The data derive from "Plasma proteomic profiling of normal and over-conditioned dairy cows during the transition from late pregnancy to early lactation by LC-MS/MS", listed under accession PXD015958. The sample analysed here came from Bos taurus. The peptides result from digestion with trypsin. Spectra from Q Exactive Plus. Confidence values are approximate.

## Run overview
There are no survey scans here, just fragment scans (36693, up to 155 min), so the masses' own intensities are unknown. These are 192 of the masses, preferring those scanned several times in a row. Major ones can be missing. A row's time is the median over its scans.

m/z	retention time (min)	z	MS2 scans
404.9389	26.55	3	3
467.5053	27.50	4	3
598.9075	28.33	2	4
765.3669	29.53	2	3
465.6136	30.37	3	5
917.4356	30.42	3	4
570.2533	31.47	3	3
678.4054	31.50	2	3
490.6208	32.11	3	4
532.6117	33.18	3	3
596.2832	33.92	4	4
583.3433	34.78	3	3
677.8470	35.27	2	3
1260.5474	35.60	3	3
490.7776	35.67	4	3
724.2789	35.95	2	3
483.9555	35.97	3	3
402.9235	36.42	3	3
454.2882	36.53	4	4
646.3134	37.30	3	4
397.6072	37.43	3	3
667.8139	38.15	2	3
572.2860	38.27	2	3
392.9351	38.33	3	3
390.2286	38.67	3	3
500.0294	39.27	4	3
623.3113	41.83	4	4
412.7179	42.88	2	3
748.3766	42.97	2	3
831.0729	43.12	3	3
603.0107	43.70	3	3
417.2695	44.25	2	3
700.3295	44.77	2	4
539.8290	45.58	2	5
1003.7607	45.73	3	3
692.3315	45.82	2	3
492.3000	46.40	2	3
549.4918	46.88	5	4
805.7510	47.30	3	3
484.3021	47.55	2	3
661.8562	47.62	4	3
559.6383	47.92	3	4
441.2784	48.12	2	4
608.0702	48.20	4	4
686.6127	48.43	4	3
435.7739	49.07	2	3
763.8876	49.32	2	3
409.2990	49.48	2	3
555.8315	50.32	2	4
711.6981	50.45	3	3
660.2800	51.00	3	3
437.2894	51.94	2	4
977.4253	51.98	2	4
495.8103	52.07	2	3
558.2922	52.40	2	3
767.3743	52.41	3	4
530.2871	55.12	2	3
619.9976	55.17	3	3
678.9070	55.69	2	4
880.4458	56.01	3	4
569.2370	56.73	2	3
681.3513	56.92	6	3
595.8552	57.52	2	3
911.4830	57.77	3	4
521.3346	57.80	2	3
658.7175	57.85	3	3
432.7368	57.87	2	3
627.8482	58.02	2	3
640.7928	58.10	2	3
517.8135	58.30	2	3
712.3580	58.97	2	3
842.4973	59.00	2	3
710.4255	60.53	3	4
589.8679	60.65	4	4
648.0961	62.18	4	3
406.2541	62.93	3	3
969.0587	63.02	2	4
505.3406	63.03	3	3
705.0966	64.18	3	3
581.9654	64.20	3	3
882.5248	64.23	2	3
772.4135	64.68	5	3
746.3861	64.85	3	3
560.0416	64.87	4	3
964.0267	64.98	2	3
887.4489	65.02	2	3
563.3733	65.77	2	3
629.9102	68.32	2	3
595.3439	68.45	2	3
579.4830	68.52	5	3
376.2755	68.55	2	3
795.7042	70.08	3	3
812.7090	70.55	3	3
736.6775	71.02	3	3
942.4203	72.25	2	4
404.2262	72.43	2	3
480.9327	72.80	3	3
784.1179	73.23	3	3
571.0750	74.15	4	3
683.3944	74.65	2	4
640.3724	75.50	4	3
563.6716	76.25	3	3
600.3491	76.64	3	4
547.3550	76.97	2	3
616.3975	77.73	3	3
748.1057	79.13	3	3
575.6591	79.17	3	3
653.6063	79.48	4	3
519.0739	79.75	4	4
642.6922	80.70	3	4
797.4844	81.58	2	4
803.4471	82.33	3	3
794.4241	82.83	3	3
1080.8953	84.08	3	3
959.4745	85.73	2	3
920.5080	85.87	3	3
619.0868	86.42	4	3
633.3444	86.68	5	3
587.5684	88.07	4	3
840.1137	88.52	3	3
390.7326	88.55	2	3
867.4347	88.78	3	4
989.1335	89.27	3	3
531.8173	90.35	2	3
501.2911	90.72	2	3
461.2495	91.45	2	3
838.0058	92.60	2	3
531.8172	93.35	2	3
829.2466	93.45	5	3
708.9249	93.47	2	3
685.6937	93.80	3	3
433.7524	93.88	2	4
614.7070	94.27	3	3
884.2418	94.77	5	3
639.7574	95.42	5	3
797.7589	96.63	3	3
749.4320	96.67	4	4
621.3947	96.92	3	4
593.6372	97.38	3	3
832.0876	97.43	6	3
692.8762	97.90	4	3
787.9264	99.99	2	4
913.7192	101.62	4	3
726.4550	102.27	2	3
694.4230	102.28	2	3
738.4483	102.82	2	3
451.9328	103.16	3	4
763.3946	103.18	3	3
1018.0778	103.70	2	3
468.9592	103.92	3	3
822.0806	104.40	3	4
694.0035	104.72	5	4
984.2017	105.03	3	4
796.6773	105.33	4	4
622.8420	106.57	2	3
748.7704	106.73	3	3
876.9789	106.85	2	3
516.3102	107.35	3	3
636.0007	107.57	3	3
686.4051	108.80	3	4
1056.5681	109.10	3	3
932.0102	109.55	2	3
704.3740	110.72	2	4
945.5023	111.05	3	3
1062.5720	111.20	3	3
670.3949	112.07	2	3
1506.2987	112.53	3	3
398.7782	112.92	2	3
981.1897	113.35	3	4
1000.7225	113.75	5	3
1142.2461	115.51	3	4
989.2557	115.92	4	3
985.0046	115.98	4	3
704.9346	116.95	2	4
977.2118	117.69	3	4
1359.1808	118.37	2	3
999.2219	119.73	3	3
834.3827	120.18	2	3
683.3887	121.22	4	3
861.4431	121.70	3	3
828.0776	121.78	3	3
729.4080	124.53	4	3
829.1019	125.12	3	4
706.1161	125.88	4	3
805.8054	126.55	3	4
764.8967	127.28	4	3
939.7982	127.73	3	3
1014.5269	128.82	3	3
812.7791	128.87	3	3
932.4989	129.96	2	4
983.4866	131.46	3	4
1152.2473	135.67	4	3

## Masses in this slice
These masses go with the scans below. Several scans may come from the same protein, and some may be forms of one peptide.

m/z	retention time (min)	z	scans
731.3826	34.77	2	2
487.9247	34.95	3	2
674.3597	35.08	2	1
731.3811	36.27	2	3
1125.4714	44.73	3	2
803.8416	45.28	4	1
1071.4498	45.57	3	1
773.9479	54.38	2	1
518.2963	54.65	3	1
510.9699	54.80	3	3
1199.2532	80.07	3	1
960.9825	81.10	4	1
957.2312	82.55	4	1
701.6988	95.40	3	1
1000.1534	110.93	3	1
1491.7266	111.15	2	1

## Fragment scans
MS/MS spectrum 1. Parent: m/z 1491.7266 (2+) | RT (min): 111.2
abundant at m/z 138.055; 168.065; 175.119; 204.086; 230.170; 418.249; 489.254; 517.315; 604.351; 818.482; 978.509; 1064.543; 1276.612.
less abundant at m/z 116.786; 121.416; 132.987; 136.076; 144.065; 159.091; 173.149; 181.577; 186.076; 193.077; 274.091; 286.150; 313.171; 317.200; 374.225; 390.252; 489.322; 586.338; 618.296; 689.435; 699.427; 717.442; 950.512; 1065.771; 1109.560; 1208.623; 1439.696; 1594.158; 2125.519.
Putative peptide: (tmt)-STVSLTC(cam)MVTSFYPDYIAVEWQR
Certainty: firm, 99%
Protein: Ig-like domain-containing protein (A0A3Q1M3L6)
Fragment annotation: 136.076: imm(Y), 159.091: imm(W), 175.119: y1+, 230.170: whole tag, 286.150: y2-NH3+, 317.200: b1+, 390.252: a2+, 418.249: b2+, 489.254: y3+, 489.322: a3+, 517.315: b3+, 586.338: b4-H2O+, 604.351: b4+, 618.296: y4+, 689.435: a5+, 699.427: b5-H2O+, 717.442: b5+, 818.482: b6+, 950.512: a7+, 978.509: b7+, 1064.543: y8+, 1109.560: b8+, 1208.623: b9+, 1276.612: y10+, 1439.696: y11+

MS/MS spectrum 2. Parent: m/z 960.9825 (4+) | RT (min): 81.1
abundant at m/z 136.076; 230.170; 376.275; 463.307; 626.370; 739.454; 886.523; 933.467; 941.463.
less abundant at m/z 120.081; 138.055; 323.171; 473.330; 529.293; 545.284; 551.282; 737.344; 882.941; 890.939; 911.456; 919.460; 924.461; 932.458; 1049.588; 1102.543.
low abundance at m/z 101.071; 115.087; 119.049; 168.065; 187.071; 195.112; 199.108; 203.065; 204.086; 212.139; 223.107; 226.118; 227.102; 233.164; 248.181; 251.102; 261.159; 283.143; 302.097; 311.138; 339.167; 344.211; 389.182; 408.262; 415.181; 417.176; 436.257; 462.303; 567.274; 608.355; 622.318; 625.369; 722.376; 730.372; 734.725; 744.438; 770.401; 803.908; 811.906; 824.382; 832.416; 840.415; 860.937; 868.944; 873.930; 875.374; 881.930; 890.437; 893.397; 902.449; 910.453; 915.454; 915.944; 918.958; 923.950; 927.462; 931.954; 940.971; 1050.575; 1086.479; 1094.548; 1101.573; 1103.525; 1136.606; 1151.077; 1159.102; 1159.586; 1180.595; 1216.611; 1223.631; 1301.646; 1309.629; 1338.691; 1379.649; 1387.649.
Putative peptide: (tmt)-NGQPESEDK(tmt)YGTTP(ox)PQLDADSSYFLYSK(tmt)
Certainty: speculative, 30%
Also possible: (tmt)-NGQPESEDK(tmt)YGTTPP(ox)QLDADSSYFLYSK(tmt) (speculative, 30%); other (tentative, 40%)
Protein: Ig-like domain-containing protein (A0A3Q1M3L6), if the peptide is right
Fragment annotation, assuming the first: 101.071: imm(Q), 120.081: imm(F), 136.076: imm(Y), 187.071: int DA, 199.108: int PE-CO, 203.065: int DS, 223.107: int SY-CO, 226.118: int QP, 227.102: int PE, 230.170: whole tag, 233.164: int FL-CO, 251.102: int SY, 261.159: int FL, 283.143: int YF-CO, 302.097: int DAD, 311.138: int YF, 339.167: int P(ox)PQ, 344.211: b1+, 376.275: y1+, 415.181: int LDAD, 463.307: y2+, 529.293: b3+, 567.274: int P(ox)PQLD, 608.355: y3-H2O+, 626.370: y3+, 722.376: b9++, 739.454: y4+, 803.908: b10++, 832.416: b11++, 873.930: b12-H2O++, 882.941: b12++, 886.523: y5+, 915.454: int PESEDK(tmt), 924.461: b13-H2O++, 933.467: b13++, 1049.588: y6+, 1086.479: b8+, 1102.543: b16++, 1136.606: y7+, 1159.102: b17++, 1216.611: b18++, 1223.631: y8+, 1309.629: b20++, 1338.691: y9+, 1387.649: b22-H2O++

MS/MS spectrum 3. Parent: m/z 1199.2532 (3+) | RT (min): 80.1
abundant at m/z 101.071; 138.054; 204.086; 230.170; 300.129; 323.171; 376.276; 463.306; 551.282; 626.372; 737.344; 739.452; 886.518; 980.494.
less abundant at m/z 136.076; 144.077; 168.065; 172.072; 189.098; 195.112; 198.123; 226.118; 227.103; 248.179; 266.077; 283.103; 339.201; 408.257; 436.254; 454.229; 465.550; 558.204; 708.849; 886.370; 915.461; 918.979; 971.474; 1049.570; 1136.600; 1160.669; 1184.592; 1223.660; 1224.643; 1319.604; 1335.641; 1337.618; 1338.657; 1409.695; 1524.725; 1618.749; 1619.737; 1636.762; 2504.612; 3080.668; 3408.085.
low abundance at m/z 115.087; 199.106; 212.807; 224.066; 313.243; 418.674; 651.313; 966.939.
Putative peptide: NGQPESEDK(tmt)YGTTPPQLDADSSYFLYSK(tmt)
Certainty: firm, 99%
Protein: Ig-like domain-containing protein (A0A3Q1M3L6)
Fragment annotation: 101.071: imm(Q), 136.076: imm(Y), 144.077: a2+, 172.072: b2+, 195.112: int PP, 198.123: int QP-CO, 199.106: int TP, 226.118: int QP, 227.103: int PE, 230.170: whole tag, 283.103: b3-NH3+, 300.129: b3+, 323.171: int PPQ, 339.201: int PQL, 376.276: y1+, 436.254: int PPQL, 454.229: int PQLD, 463.306: y2+, 551.282: int PPQLD, 558.204: int PESED, 626.372: y3+, 739.452: y4+, 886.518: y5+, 915.461: int PESEDK(tmt), 971.474: b16-NH3++, 980.494: y15++, 1049.570: y6+, 1136.600: y7+, 1223.660: y8+, 1338.657: y9+, 1409.695: y10+, 1524.725: y11+, 1618.749: b13-H2O+, 1619.737: b13-NH3+, 1636.762: b13+

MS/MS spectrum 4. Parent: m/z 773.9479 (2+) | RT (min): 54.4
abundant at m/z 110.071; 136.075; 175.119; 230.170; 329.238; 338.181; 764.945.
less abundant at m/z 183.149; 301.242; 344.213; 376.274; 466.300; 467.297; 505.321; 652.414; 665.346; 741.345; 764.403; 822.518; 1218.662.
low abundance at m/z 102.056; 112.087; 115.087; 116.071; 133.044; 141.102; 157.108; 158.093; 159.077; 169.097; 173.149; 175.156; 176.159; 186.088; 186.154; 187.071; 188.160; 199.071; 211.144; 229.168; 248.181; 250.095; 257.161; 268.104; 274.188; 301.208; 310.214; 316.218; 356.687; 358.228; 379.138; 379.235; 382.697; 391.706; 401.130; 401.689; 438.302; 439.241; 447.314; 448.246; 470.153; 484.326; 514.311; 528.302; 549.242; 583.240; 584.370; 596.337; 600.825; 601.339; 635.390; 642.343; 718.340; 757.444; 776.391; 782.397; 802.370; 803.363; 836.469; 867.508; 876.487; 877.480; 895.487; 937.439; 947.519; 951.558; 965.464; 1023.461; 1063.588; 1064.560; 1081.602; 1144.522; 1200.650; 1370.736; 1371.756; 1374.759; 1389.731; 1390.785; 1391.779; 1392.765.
Putative peptide: no peptide assigned

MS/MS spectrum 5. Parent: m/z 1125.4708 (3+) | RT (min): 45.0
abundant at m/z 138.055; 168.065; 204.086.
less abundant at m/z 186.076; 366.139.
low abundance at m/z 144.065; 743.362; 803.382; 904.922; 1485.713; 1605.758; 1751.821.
Putative peptide: no confident match

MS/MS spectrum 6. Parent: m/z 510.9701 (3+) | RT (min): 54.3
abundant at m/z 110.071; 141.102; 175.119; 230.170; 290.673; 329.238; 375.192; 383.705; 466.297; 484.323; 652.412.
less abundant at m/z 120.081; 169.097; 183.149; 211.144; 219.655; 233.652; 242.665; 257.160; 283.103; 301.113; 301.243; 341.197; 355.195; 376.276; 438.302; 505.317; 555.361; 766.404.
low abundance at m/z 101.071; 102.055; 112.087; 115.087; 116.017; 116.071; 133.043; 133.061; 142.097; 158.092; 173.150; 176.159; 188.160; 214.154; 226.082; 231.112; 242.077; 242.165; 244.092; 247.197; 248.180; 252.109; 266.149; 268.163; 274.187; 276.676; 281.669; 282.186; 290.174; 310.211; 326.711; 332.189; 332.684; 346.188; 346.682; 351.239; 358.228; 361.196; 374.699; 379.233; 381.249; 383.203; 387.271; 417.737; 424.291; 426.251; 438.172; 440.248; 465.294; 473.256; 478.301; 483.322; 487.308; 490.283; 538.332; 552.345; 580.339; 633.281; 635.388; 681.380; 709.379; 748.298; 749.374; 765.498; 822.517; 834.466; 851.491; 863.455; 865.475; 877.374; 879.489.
Putative peptide: (tmt)-VHNEGLPAPIVR
Certainty: firm, 99%
Protein: Ig-like domain-containing protein (A0A3Q1M3L6)
Fragment annotation: 102.055: imm(E), 110.071: imm(H), 112.087: imm(R-NH3), 141.102: int PA-CO, 158.092: y1-NH3+, 169.097: int PA, 175.119: y1+, 183.149: int LP-CO, 211.144: int LP, 226.082: int NE-H2O, 230.170: whole tag, 233.652: b2++, 242.665: y4++, 244.092: int NE, 252.109: int HN, 257.160: y2-NH3+, 266.149: int PAP, 268.163: int GLP, 274.187: y2+, 281.669: b3-H2O++, 283.103: int NEG-H2O, 290.673: b3++, 301.113: int NEG, 301.243: a1+, 310.211: int PIV, 326.711: y6++, 329.238: b1+, 346.188: b4-H2O++, 346.682: b4-NH3++, 355.195: b4++, 374.699: b5-H2O++, 375.192: b5-NH3++, 379.233: int LPAP, 381.249: int APIV, 383.705: b5++, 387.271: y3+, 438.172: int HNEG, 438.302: a2+, 440.248: b6++, 466.297: b2+, 478.301: int PAPIV, 484.323: y4+, 538.332: y5-NH3+, 552.345: a3+, 555.361: y5+, 580.339: b3+, 635.388: y6-NH3+, 652.412: y6+, 709.379: b4+, 749.374: b5-NH3+, 765.498: y7+, 766.404: b5+, 822.517: y8+, 851.491: a6+, 879.489: b6+

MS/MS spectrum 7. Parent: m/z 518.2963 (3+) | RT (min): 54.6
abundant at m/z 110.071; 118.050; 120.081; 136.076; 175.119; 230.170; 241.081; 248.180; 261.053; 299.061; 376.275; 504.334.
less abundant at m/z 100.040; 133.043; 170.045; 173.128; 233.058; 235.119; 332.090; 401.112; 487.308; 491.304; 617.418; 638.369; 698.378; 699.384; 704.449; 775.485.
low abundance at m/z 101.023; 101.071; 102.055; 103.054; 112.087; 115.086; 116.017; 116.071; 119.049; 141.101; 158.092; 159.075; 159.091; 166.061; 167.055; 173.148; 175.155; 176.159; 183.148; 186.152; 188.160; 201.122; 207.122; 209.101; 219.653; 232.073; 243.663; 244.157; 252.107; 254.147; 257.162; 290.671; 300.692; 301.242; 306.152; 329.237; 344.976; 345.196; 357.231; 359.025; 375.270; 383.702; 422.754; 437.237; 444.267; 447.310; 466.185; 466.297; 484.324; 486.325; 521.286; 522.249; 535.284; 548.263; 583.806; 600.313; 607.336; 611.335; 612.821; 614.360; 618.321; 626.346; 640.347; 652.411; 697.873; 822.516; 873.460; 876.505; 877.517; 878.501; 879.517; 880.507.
Putative peptide: (tmt)-VHNEGLPAPIVR + a sodium ion in place of a proton (+21.982 Da) (site open)
Certainty: tentative, 40%
Also possible: other (tentative, 60%)
Protein: Ig-like domain-containing protein (A0A3Q1M3L6), if the peptide is right
Fragment annotation: 110.071: imm(H), 112.087: imm(R-NH3), 158.092: y1-NH3+, 175.119: y1+, 230.170: whole tag, 257.162: y2-NH3+, 290.671: b3++, 301.242: a1+, 329.237: b1+, 466.297: b2+, 484.324: y4+, 535.284: b8++, 583.806: b9++, 612.821: y11++, 640.347: b10++, 652.411: y6+, 822.516: y8+

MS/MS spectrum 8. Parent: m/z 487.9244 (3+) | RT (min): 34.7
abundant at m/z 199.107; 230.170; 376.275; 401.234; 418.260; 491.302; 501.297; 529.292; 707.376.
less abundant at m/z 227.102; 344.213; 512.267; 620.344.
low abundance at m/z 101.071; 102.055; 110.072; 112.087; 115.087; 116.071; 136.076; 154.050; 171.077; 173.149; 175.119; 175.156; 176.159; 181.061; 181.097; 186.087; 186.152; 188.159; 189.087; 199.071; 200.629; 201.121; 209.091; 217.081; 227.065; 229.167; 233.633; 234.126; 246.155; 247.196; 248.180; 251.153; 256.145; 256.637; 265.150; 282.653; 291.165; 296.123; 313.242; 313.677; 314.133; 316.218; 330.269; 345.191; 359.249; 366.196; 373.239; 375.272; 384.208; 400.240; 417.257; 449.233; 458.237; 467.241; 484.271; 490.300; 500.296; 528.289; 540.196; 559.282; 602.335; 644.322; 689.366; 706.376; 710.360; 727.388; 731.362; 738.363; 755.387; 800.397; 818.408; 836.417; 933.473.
Putative peptide: (tmt)-NGQPESEDK(tmt)
Certainty: firm, 99%
Protein: Ig-like domain-containing protein (A0A3Q1M3L6)
Fragment annotation: 101.071: imm(Q), 102.055: imm(E), 186.087: int GQ, 189.087: int ES-CO, 199.071: int ES-H2O, 199.107: int PE-CO, 209.091: int PE-H2O, 217.081: int ES, 227.102: int PE, 230.170: whole tag, 246.155: y2++, 296.123: int PES-H2O, 314.133: int PES, 316.218: a1+, 344.213: b1+, 359.249: y1-NH3+, 373.239: a2+, 376.275: y1+, 384.208: b2-NH3+, 401.234: b2+, 458.237: y6-H2O++, 467.241: y6++, 491.302: y2+, 501.297: a3+, 512.267: b3-NH3+, 529.292: b3+, 602.335: y3-H2O+, 620.344: y3+, 689.366: y4-H2O+, 707.376: y4+, 727.388: a5+, 738.363: b5-NH3+, 755.387: b5+, 818.408: y5-H2O+, 836.417: y5+, 933.473: y6+

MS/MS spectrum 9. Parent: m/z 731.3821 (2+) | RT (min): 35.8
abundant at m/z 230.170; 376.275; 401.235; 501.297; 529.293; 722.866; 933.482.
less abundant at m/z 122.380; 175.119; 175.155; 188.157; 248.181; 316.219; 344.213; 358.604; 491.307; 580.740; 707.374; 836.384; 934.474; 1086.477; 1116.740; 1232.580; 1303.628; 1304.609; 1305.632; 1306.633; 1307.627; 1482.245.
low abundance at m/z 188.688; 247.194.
The same neutral mass as scan 8, in a different charge state. The peaks in common include that scan's b1+, b2+, b3+, y1+, y2+, y4+ and y6+.
Putative peptide: (tmt)-NGQPESEDK(tmt)
Certainty: firm, 99%
Protein: Ig-like domain-containing protein (A0A3Q1M3L6)
Fragment annotation: 230.170: whole tag, 316.219: a1+, 344.213: b1+, 376.275: y1+, 401.235: b2+, 491.307: y2+, 501.297: a3+, 529.293: b3+, 707.374: y4+, 722.866: precursor-NH3++, 933.482: y6+, 1086.477: b8+

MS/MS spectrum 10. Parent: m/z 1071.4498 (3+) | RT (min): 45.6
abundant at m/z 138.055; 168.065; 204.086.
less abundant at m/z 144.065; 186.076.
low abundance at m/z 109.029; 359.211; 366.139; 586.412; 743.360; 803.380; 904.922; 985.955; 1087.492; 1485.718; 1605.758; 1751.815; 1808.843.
Putative peptide: no peptide assigned

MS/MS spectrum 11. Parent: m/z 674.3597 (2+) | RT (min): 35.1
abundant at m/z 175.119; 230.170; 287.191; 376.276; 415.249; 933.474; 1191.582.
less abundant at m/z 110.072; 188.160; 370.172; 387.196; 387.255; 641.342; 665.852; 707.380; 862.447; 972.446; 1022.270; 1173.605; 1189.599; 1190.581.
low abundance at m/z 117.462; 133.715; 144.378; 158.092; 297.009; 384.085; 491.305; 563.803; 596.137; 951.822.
Compared with scan 9, the neutral mass is about 114.04 Da lighter. Shared peaks include scan 9's y1+, y2+, y4+ and y6+. Shifted by that mass: scan 9's b2+ to 287.191 (b1+ here), b3+ to 415.249 (b2+ here), b8+ to 972.446 (b7+ here).
Putative peptide: (tmt)-GQPESEDK(tmt)
Certainty: firm, 99%
Protein: Ig-like domain-containing protein (A0A3Q1M3L6)
Fragment annotation: 230.170: whole tag, 287.191: b1+, 376.276: y1+, 387.255: a2+, 415.249: b2+, 491.305: y2+, 641.342: b4+, 665.852: precursor-NH3++, 707.380: y4+, 933.474: y6+, 972.446: b7+

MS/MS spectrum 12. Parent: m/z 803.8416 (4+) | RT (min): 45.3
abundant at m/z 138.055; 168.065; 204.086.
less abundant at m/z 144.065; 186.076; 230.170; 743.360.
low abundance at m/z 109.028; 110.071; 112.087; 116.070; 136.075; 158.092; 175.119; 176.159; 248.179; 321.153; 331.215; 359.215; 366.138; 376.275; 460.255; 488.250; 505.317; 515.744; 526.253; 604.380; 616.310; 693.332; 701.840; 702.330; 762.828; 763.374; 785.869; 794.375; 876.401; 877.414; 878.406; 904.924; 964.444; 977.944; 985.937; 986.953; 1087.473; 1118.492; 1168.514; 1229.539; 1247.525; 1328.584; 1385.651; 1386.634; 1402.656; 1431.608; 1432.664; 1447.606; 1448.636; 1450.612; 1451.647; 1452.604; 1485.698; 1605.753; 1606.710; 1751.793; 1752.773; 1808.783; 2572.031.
Putative peptide: (tmt)-EEQFN(HexNAc5Hex4Fuc1)STYR
Certainty: good, 90%
Protein: Ig-like domain-containing protein (A0A3Q1M3L6)
Fragment annotation: 112.087: imm(R-NH3), 136.075: imm(Y), 138.055: ox HexNAc fragment, 144.065: ox HexNAc fragment, 158.092: y1-NH3+, 168.065: ox HexNAc-2H2O, 175.119: y1+, 186.076: ox HexNAc-H2O, 204.086: ox HexNAc, 230.170: whole tag, 321.153: y2-NH3+, 331.215: a1+, 359.215: b1+, 366.138: ox HexHexNAc, 460.255: a2+, 488.250: b2+, 526.253: y4+, 616.310: b3+, 701.840: Y0++, 763.374: b4+, 876.401: Y1+Fuc++, 877.414: b5+, 904.924: Y2++, 964.444: b6+, 977.944: Y2+Fuc++, 985.937: Y3++, 1402.656: Y0+, 1605.753: Y1+, 1751.793: Y1+Fuc+

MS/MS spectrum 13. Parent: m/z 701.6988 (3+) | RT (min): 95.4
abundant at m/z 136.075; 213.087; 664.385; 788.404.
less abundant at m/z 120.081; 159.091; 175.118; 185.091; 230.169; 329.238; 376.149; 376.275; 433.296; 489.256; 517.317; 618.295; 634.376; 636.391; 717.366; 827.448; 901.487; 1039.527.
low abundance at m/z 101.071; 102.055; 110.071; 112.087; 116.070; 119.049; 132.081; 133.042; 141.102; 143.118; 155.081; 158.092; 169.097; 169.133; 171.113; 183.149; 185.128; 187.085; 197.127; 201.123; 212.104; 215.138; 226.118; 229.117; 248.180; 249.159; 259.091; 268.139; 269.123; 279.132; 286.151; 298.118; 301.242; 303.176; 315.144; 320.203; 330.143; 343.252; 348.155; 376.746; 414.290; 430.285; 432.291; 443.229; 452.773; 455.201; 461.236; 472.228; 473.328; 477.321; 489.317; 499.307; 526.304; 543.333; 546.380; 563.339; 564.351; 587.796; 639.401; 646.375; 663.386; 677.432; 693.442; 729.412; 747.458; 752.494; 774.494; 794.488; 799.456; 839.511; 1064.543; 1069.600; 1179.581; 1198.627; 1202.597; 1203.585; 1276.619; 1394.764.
Against scan 1, this peptide measures about 879.36 Da lighter. Shared peaks include scan 1's y1+, y3+, y4+, y8+ and y10+.
Putative peptide: (tmt)-VTSFYPDYIAVEWQR
Certainty: firm, 99%
Protein: Ig-like domain-containing protein (A0A3Q1M3L6)
Fragment annotation: 101.071: imm(Q), 102.055: imm(E), 112.087: imm(R-NH3), 120.081: imm(F), 136.075: imm(Y), 143.118: int AV-CO, 158.092: y1-NH3+, 159.091: imm(W), 171.113: int AV, 175.118: y1+, 185.091: int PD-CO, 185.128: int IA, 201.123: int VE-CO, 213.087: int PD, 229.117: int VE, 230.169: whole tag, 286.151: y2-NH3+, 301.242: a1+, 303.176: y2+, 315.144: int WQ, 329.238: b1+, 376.149: int YPD, 430.285: b2+, 472.228: y3-NH3+, 489.256: y3+, 489.317: a3+, 499.307: b3-H2O+, 517.317: b3+, 618.295: y4+, 636.391: a4+, 646.375: b4-H2O+, 664.385: b4+, 717.366: y5+, 788.404: y6+, 799.456: a5+, 827.448: b5+, 901.487: y7+, 1039.527: b7+, 1064.543: y8+, 1179.581: y9+, 1202.597: b8+, 1276.619: y10+

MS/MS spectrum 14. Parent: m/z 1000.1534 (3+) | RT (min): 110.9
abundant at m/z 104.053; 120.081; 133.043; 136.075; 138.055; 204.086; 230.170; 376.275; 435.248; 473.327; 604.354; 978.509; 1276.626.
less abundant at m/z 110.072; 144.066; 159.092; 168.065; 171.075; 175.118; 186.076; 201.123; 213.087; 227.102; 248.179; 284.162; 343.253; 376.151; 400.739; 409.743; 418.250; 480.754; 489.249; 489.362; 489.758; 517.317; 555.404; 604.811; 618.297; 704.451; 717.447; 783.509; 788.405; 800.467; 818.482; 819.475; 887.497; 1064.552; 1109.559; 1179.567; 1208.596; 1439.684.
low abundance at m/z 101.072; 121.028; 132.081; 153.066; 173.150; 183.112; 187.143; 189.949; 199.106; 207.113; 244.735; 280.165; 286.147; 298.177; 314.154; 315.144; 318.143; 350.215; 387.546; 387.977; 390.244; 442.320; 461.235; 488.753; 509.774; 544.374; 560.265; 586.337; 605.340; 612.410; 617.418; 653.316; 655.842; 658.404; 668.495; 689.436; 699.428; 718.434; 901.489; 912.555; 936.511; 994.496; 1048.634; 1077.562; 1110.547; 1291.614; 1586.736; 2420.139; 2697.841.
Relative to scan 1, this peptide measures about 16.00 Da heavier. Shared peaks include scan 1's b6+, b7+, y1+, y3+, y4+, y8+, y10+ and y11+.
Putative peptide: (tmt)-STVSLTC(cam)M(ox)VTSFYPDYIAVEWQR
Certainty: firm, 99%
Protein: Ig-like domain-containing protein (A0A3Q1M3L6)
Fragment annotation: 101.072: imm(Q), 104.053: imm(M), 120.081: imm(F), 133.043: imm(C(cam)), 136.075: imm(Y), 159.092: imm(W), 175.118: y1+, 230.170: whole tag, 286.147: y2-NH3+, 376.151: int YPD, 418.250: b2+, 489.249: y3+, 517.317: b3+, 586.337: b4-H2O+, 604.354: b4+, 618.297: y4+, 689.436: a5+, 699.428: b5-H2O+, 717.447: b5+, 788.405: y6+, 800.467: b6-H2O+, 818.482: b6+, 901.489: y7+, 978.509: b7+, 994.496: precursor-NH3+++, 1064.552: y8+, 1179.567: y9+, 1276.626: y10+, 1439.684: y11+, 1586.736: y12+

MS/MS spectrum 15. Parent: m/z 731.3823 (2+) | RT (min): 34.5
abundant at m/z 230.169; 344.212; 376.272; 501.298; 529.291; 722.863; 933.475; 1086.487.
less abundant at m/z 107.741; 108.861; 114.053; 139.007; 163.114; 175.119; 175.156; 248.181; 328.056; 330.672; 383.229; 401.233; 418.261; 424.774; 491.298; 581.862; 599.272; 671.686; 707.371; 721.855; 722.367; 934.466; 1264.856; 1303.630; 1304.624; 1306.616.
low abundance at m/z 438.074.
The same precursor as scan 9. The peaks in common include scan 9's b1+, b2+, b3+, b8+, y1+, y2+, y4+ and y6+.
Putative peptide: (tmt)-NGQPESEDK(tmt)
Certainty: firm, 99%
Protein: Ig-like domain-containing protein (A0A3Q1M3L6)
Fragment annotation: 230.169: whole tag, 344.212: b1+, 376.272: y1+, 383.229: b2-H2O+, 401.233: b2+, 491.298: y2+, 501.298: a3+, 529.291: b3+, 707.371: y4+, 722.367: precursor-H2O++, 722.863: precursor-NH3++, 933.475: y6+, 1086.487: b8+

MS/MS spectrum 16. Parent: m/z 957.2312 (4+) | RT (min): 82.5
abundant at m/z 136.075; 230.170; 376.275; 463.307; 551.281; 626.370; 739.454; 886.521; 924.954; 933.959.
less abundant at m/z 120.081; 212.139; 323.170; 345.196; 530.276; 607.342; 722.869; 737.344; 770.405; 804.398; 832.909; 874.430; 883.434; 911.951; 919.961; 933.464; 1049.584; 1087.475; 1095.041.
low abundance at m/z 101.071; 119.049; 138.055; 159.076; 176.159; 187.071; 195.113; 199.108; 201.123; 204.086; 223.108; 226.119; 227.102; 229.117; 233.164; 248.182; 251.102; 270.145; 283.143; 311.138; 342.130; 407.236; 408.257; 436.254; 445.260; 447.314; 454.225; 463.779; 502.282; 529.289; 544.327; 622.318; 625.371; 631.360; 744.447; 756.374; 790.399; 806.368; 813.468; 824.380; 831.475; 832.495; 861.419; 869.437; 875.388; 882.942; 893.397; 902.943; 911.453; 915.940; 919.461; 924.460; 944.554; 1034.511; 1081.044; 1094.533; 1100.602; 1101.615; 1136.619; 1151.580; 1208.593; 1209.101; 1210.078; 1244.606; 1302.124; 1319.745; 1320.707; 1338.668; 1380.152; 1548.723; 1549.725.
Against scan 3, the neutral mass is about 230.16 Da heavier. Recurring here: that scan's y1+, y2+, y3+, y4+, y5+, y6+, y7+ and y9+. Shifted by that mass: that scan's b3+ to 530.276.
Putative peptide: (tmt)-N(deam)GQPESEDK(tmt)YGTTPPQLDADSSYFLYSK(tmt)
Certainty: firm, 98%
Protein: Ig-like domain-containing protein (A0A3Q1M3L6)
Fragment annotation: 101.071: imm(Q), 120.081: imm(F), 136.075: imm(Y), 159.076: int GT, 187.071: int DA, 195.113: int PP, 199.108: int TP, 201.123: int LD-CO, 223.108: int SY-CO, 226.119: int QP, 227.102: int PE, 229.117: int LD, 230.170: whole tag, 251.102: int SY, 283.143: int YF-CO, 311.138: int YF, 323.170: int PPQ, 345.196: b1+, 376.275: y1+, 436.254: int PPQL, 454.225: int PQLD, 463.307: y2+, 502.282: a3+, 530.276: b3+, 551.281: int PPQLD, 622.318: int PPQLDA, 626.370: y3+, 722.869: b9++, 739.454: y4+, 756.374: b5+, 804.398: b10++, 832.909: b11++, 874.430: b12-H2O++, 883.434: b12++, 886.521: y5+, 924.954: b13-H2O++, 933.959: b13++, 1049.584: y6+, 1087.475: b8+, 1095.041: b16++, 1136.619: y7+, 1151.580: b17++, 1209.101: b18++, 1244.606: b19++, 1302.124: b20++, 1338.668: y9+, 1380.152: b22-H2O++

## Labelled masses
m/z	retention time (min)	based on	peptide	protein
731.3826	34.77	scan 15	(tmt)-NGQPESEDK(tmt)	Ig-like domain-containing protein (A0A3Q1M3L6)
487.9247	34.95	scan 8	(tmt)-NGQPESEDK(tmt)	Ig-like domain-containing protein (A0A3Q1M3L6)
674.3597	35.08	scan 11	(tmt)-GQPESEDK(tmt)	Ig-like domain-containing protein (A0A3Q1M3L6)
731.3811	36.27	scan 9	(tmt)-NGQPESEDK(tmt)	Ig-like domain-containing protein (A0A3Q1M3L6)
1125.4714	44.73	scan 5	unknown	-
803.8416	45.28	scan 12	(tmt)-EEQFN(HexNAc5Hex4Fuc1)STYR	Ig-like domain-containing protein (A0A3Q1M3L6)
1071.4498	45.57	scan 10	unknown	-
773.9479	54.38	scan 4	unknown	-
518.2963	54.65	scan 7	(tmt)-VHNEGLPAPIVR plus a sodium ion in place of a proton (+21.982 Da), site not determined (only a guess)	Ig-like domain-containing protein (A0A3Q1M3L6), if the peptide is right
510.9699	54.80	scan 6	(tmt)-VHNEGLPAPIVR	Ig-like domain-containing protein (A0A3Q1M3L6)
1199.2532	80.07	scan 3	NGQPESEDK(tmt)YGTTPPQLDADSSYFLYSK(tmt)	Ig-like domain-containing protein (A0A3Q1M3L6)
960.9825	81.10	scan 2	(tmt)-NGQPESEDK(tmt)YGTTP(ox)PQLDADSSYFLYSK(tmt) (only a guess)	Ig-like domain-containing protein (A0A3Q1M3L6), if the peptide is right
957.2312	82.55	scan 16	(tmt)-N(deam)GQPESEDK(tmt)YGTTPPQLDADSSYFLYSK(tmt)	Ig-like domain-containing protein (A0A3Q1M3L6)
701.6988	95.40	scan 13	(tmt)-VTSFYPDYIAVEWQR	Ig-like domain-containing protein (A0A3Q1M3L6)
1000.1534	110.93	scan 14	(tmt)-STVSLTC(cam)M(ox)VTSFYPDYIAVEWQR	Ig-like domain-containing protein (A0A3Q1M3L6)
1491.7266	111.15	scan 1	(tmt)-STVSLTC(cam)MVTSFYPDYIAVEWQR	Ig-like domain-containing protein (A0A3Q1M3L6)

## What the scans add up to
- Scans 1, 3, 6, 8, 9, 11, 12, 13, 14, 15 and 16: 7 peptides of Ig-like domain-containing protein (A0A3Q1M3L6). These scans cover residues 199-207, 229-240 and 267-317 of its 425 residues. Scans 2 and 7 may belong here too.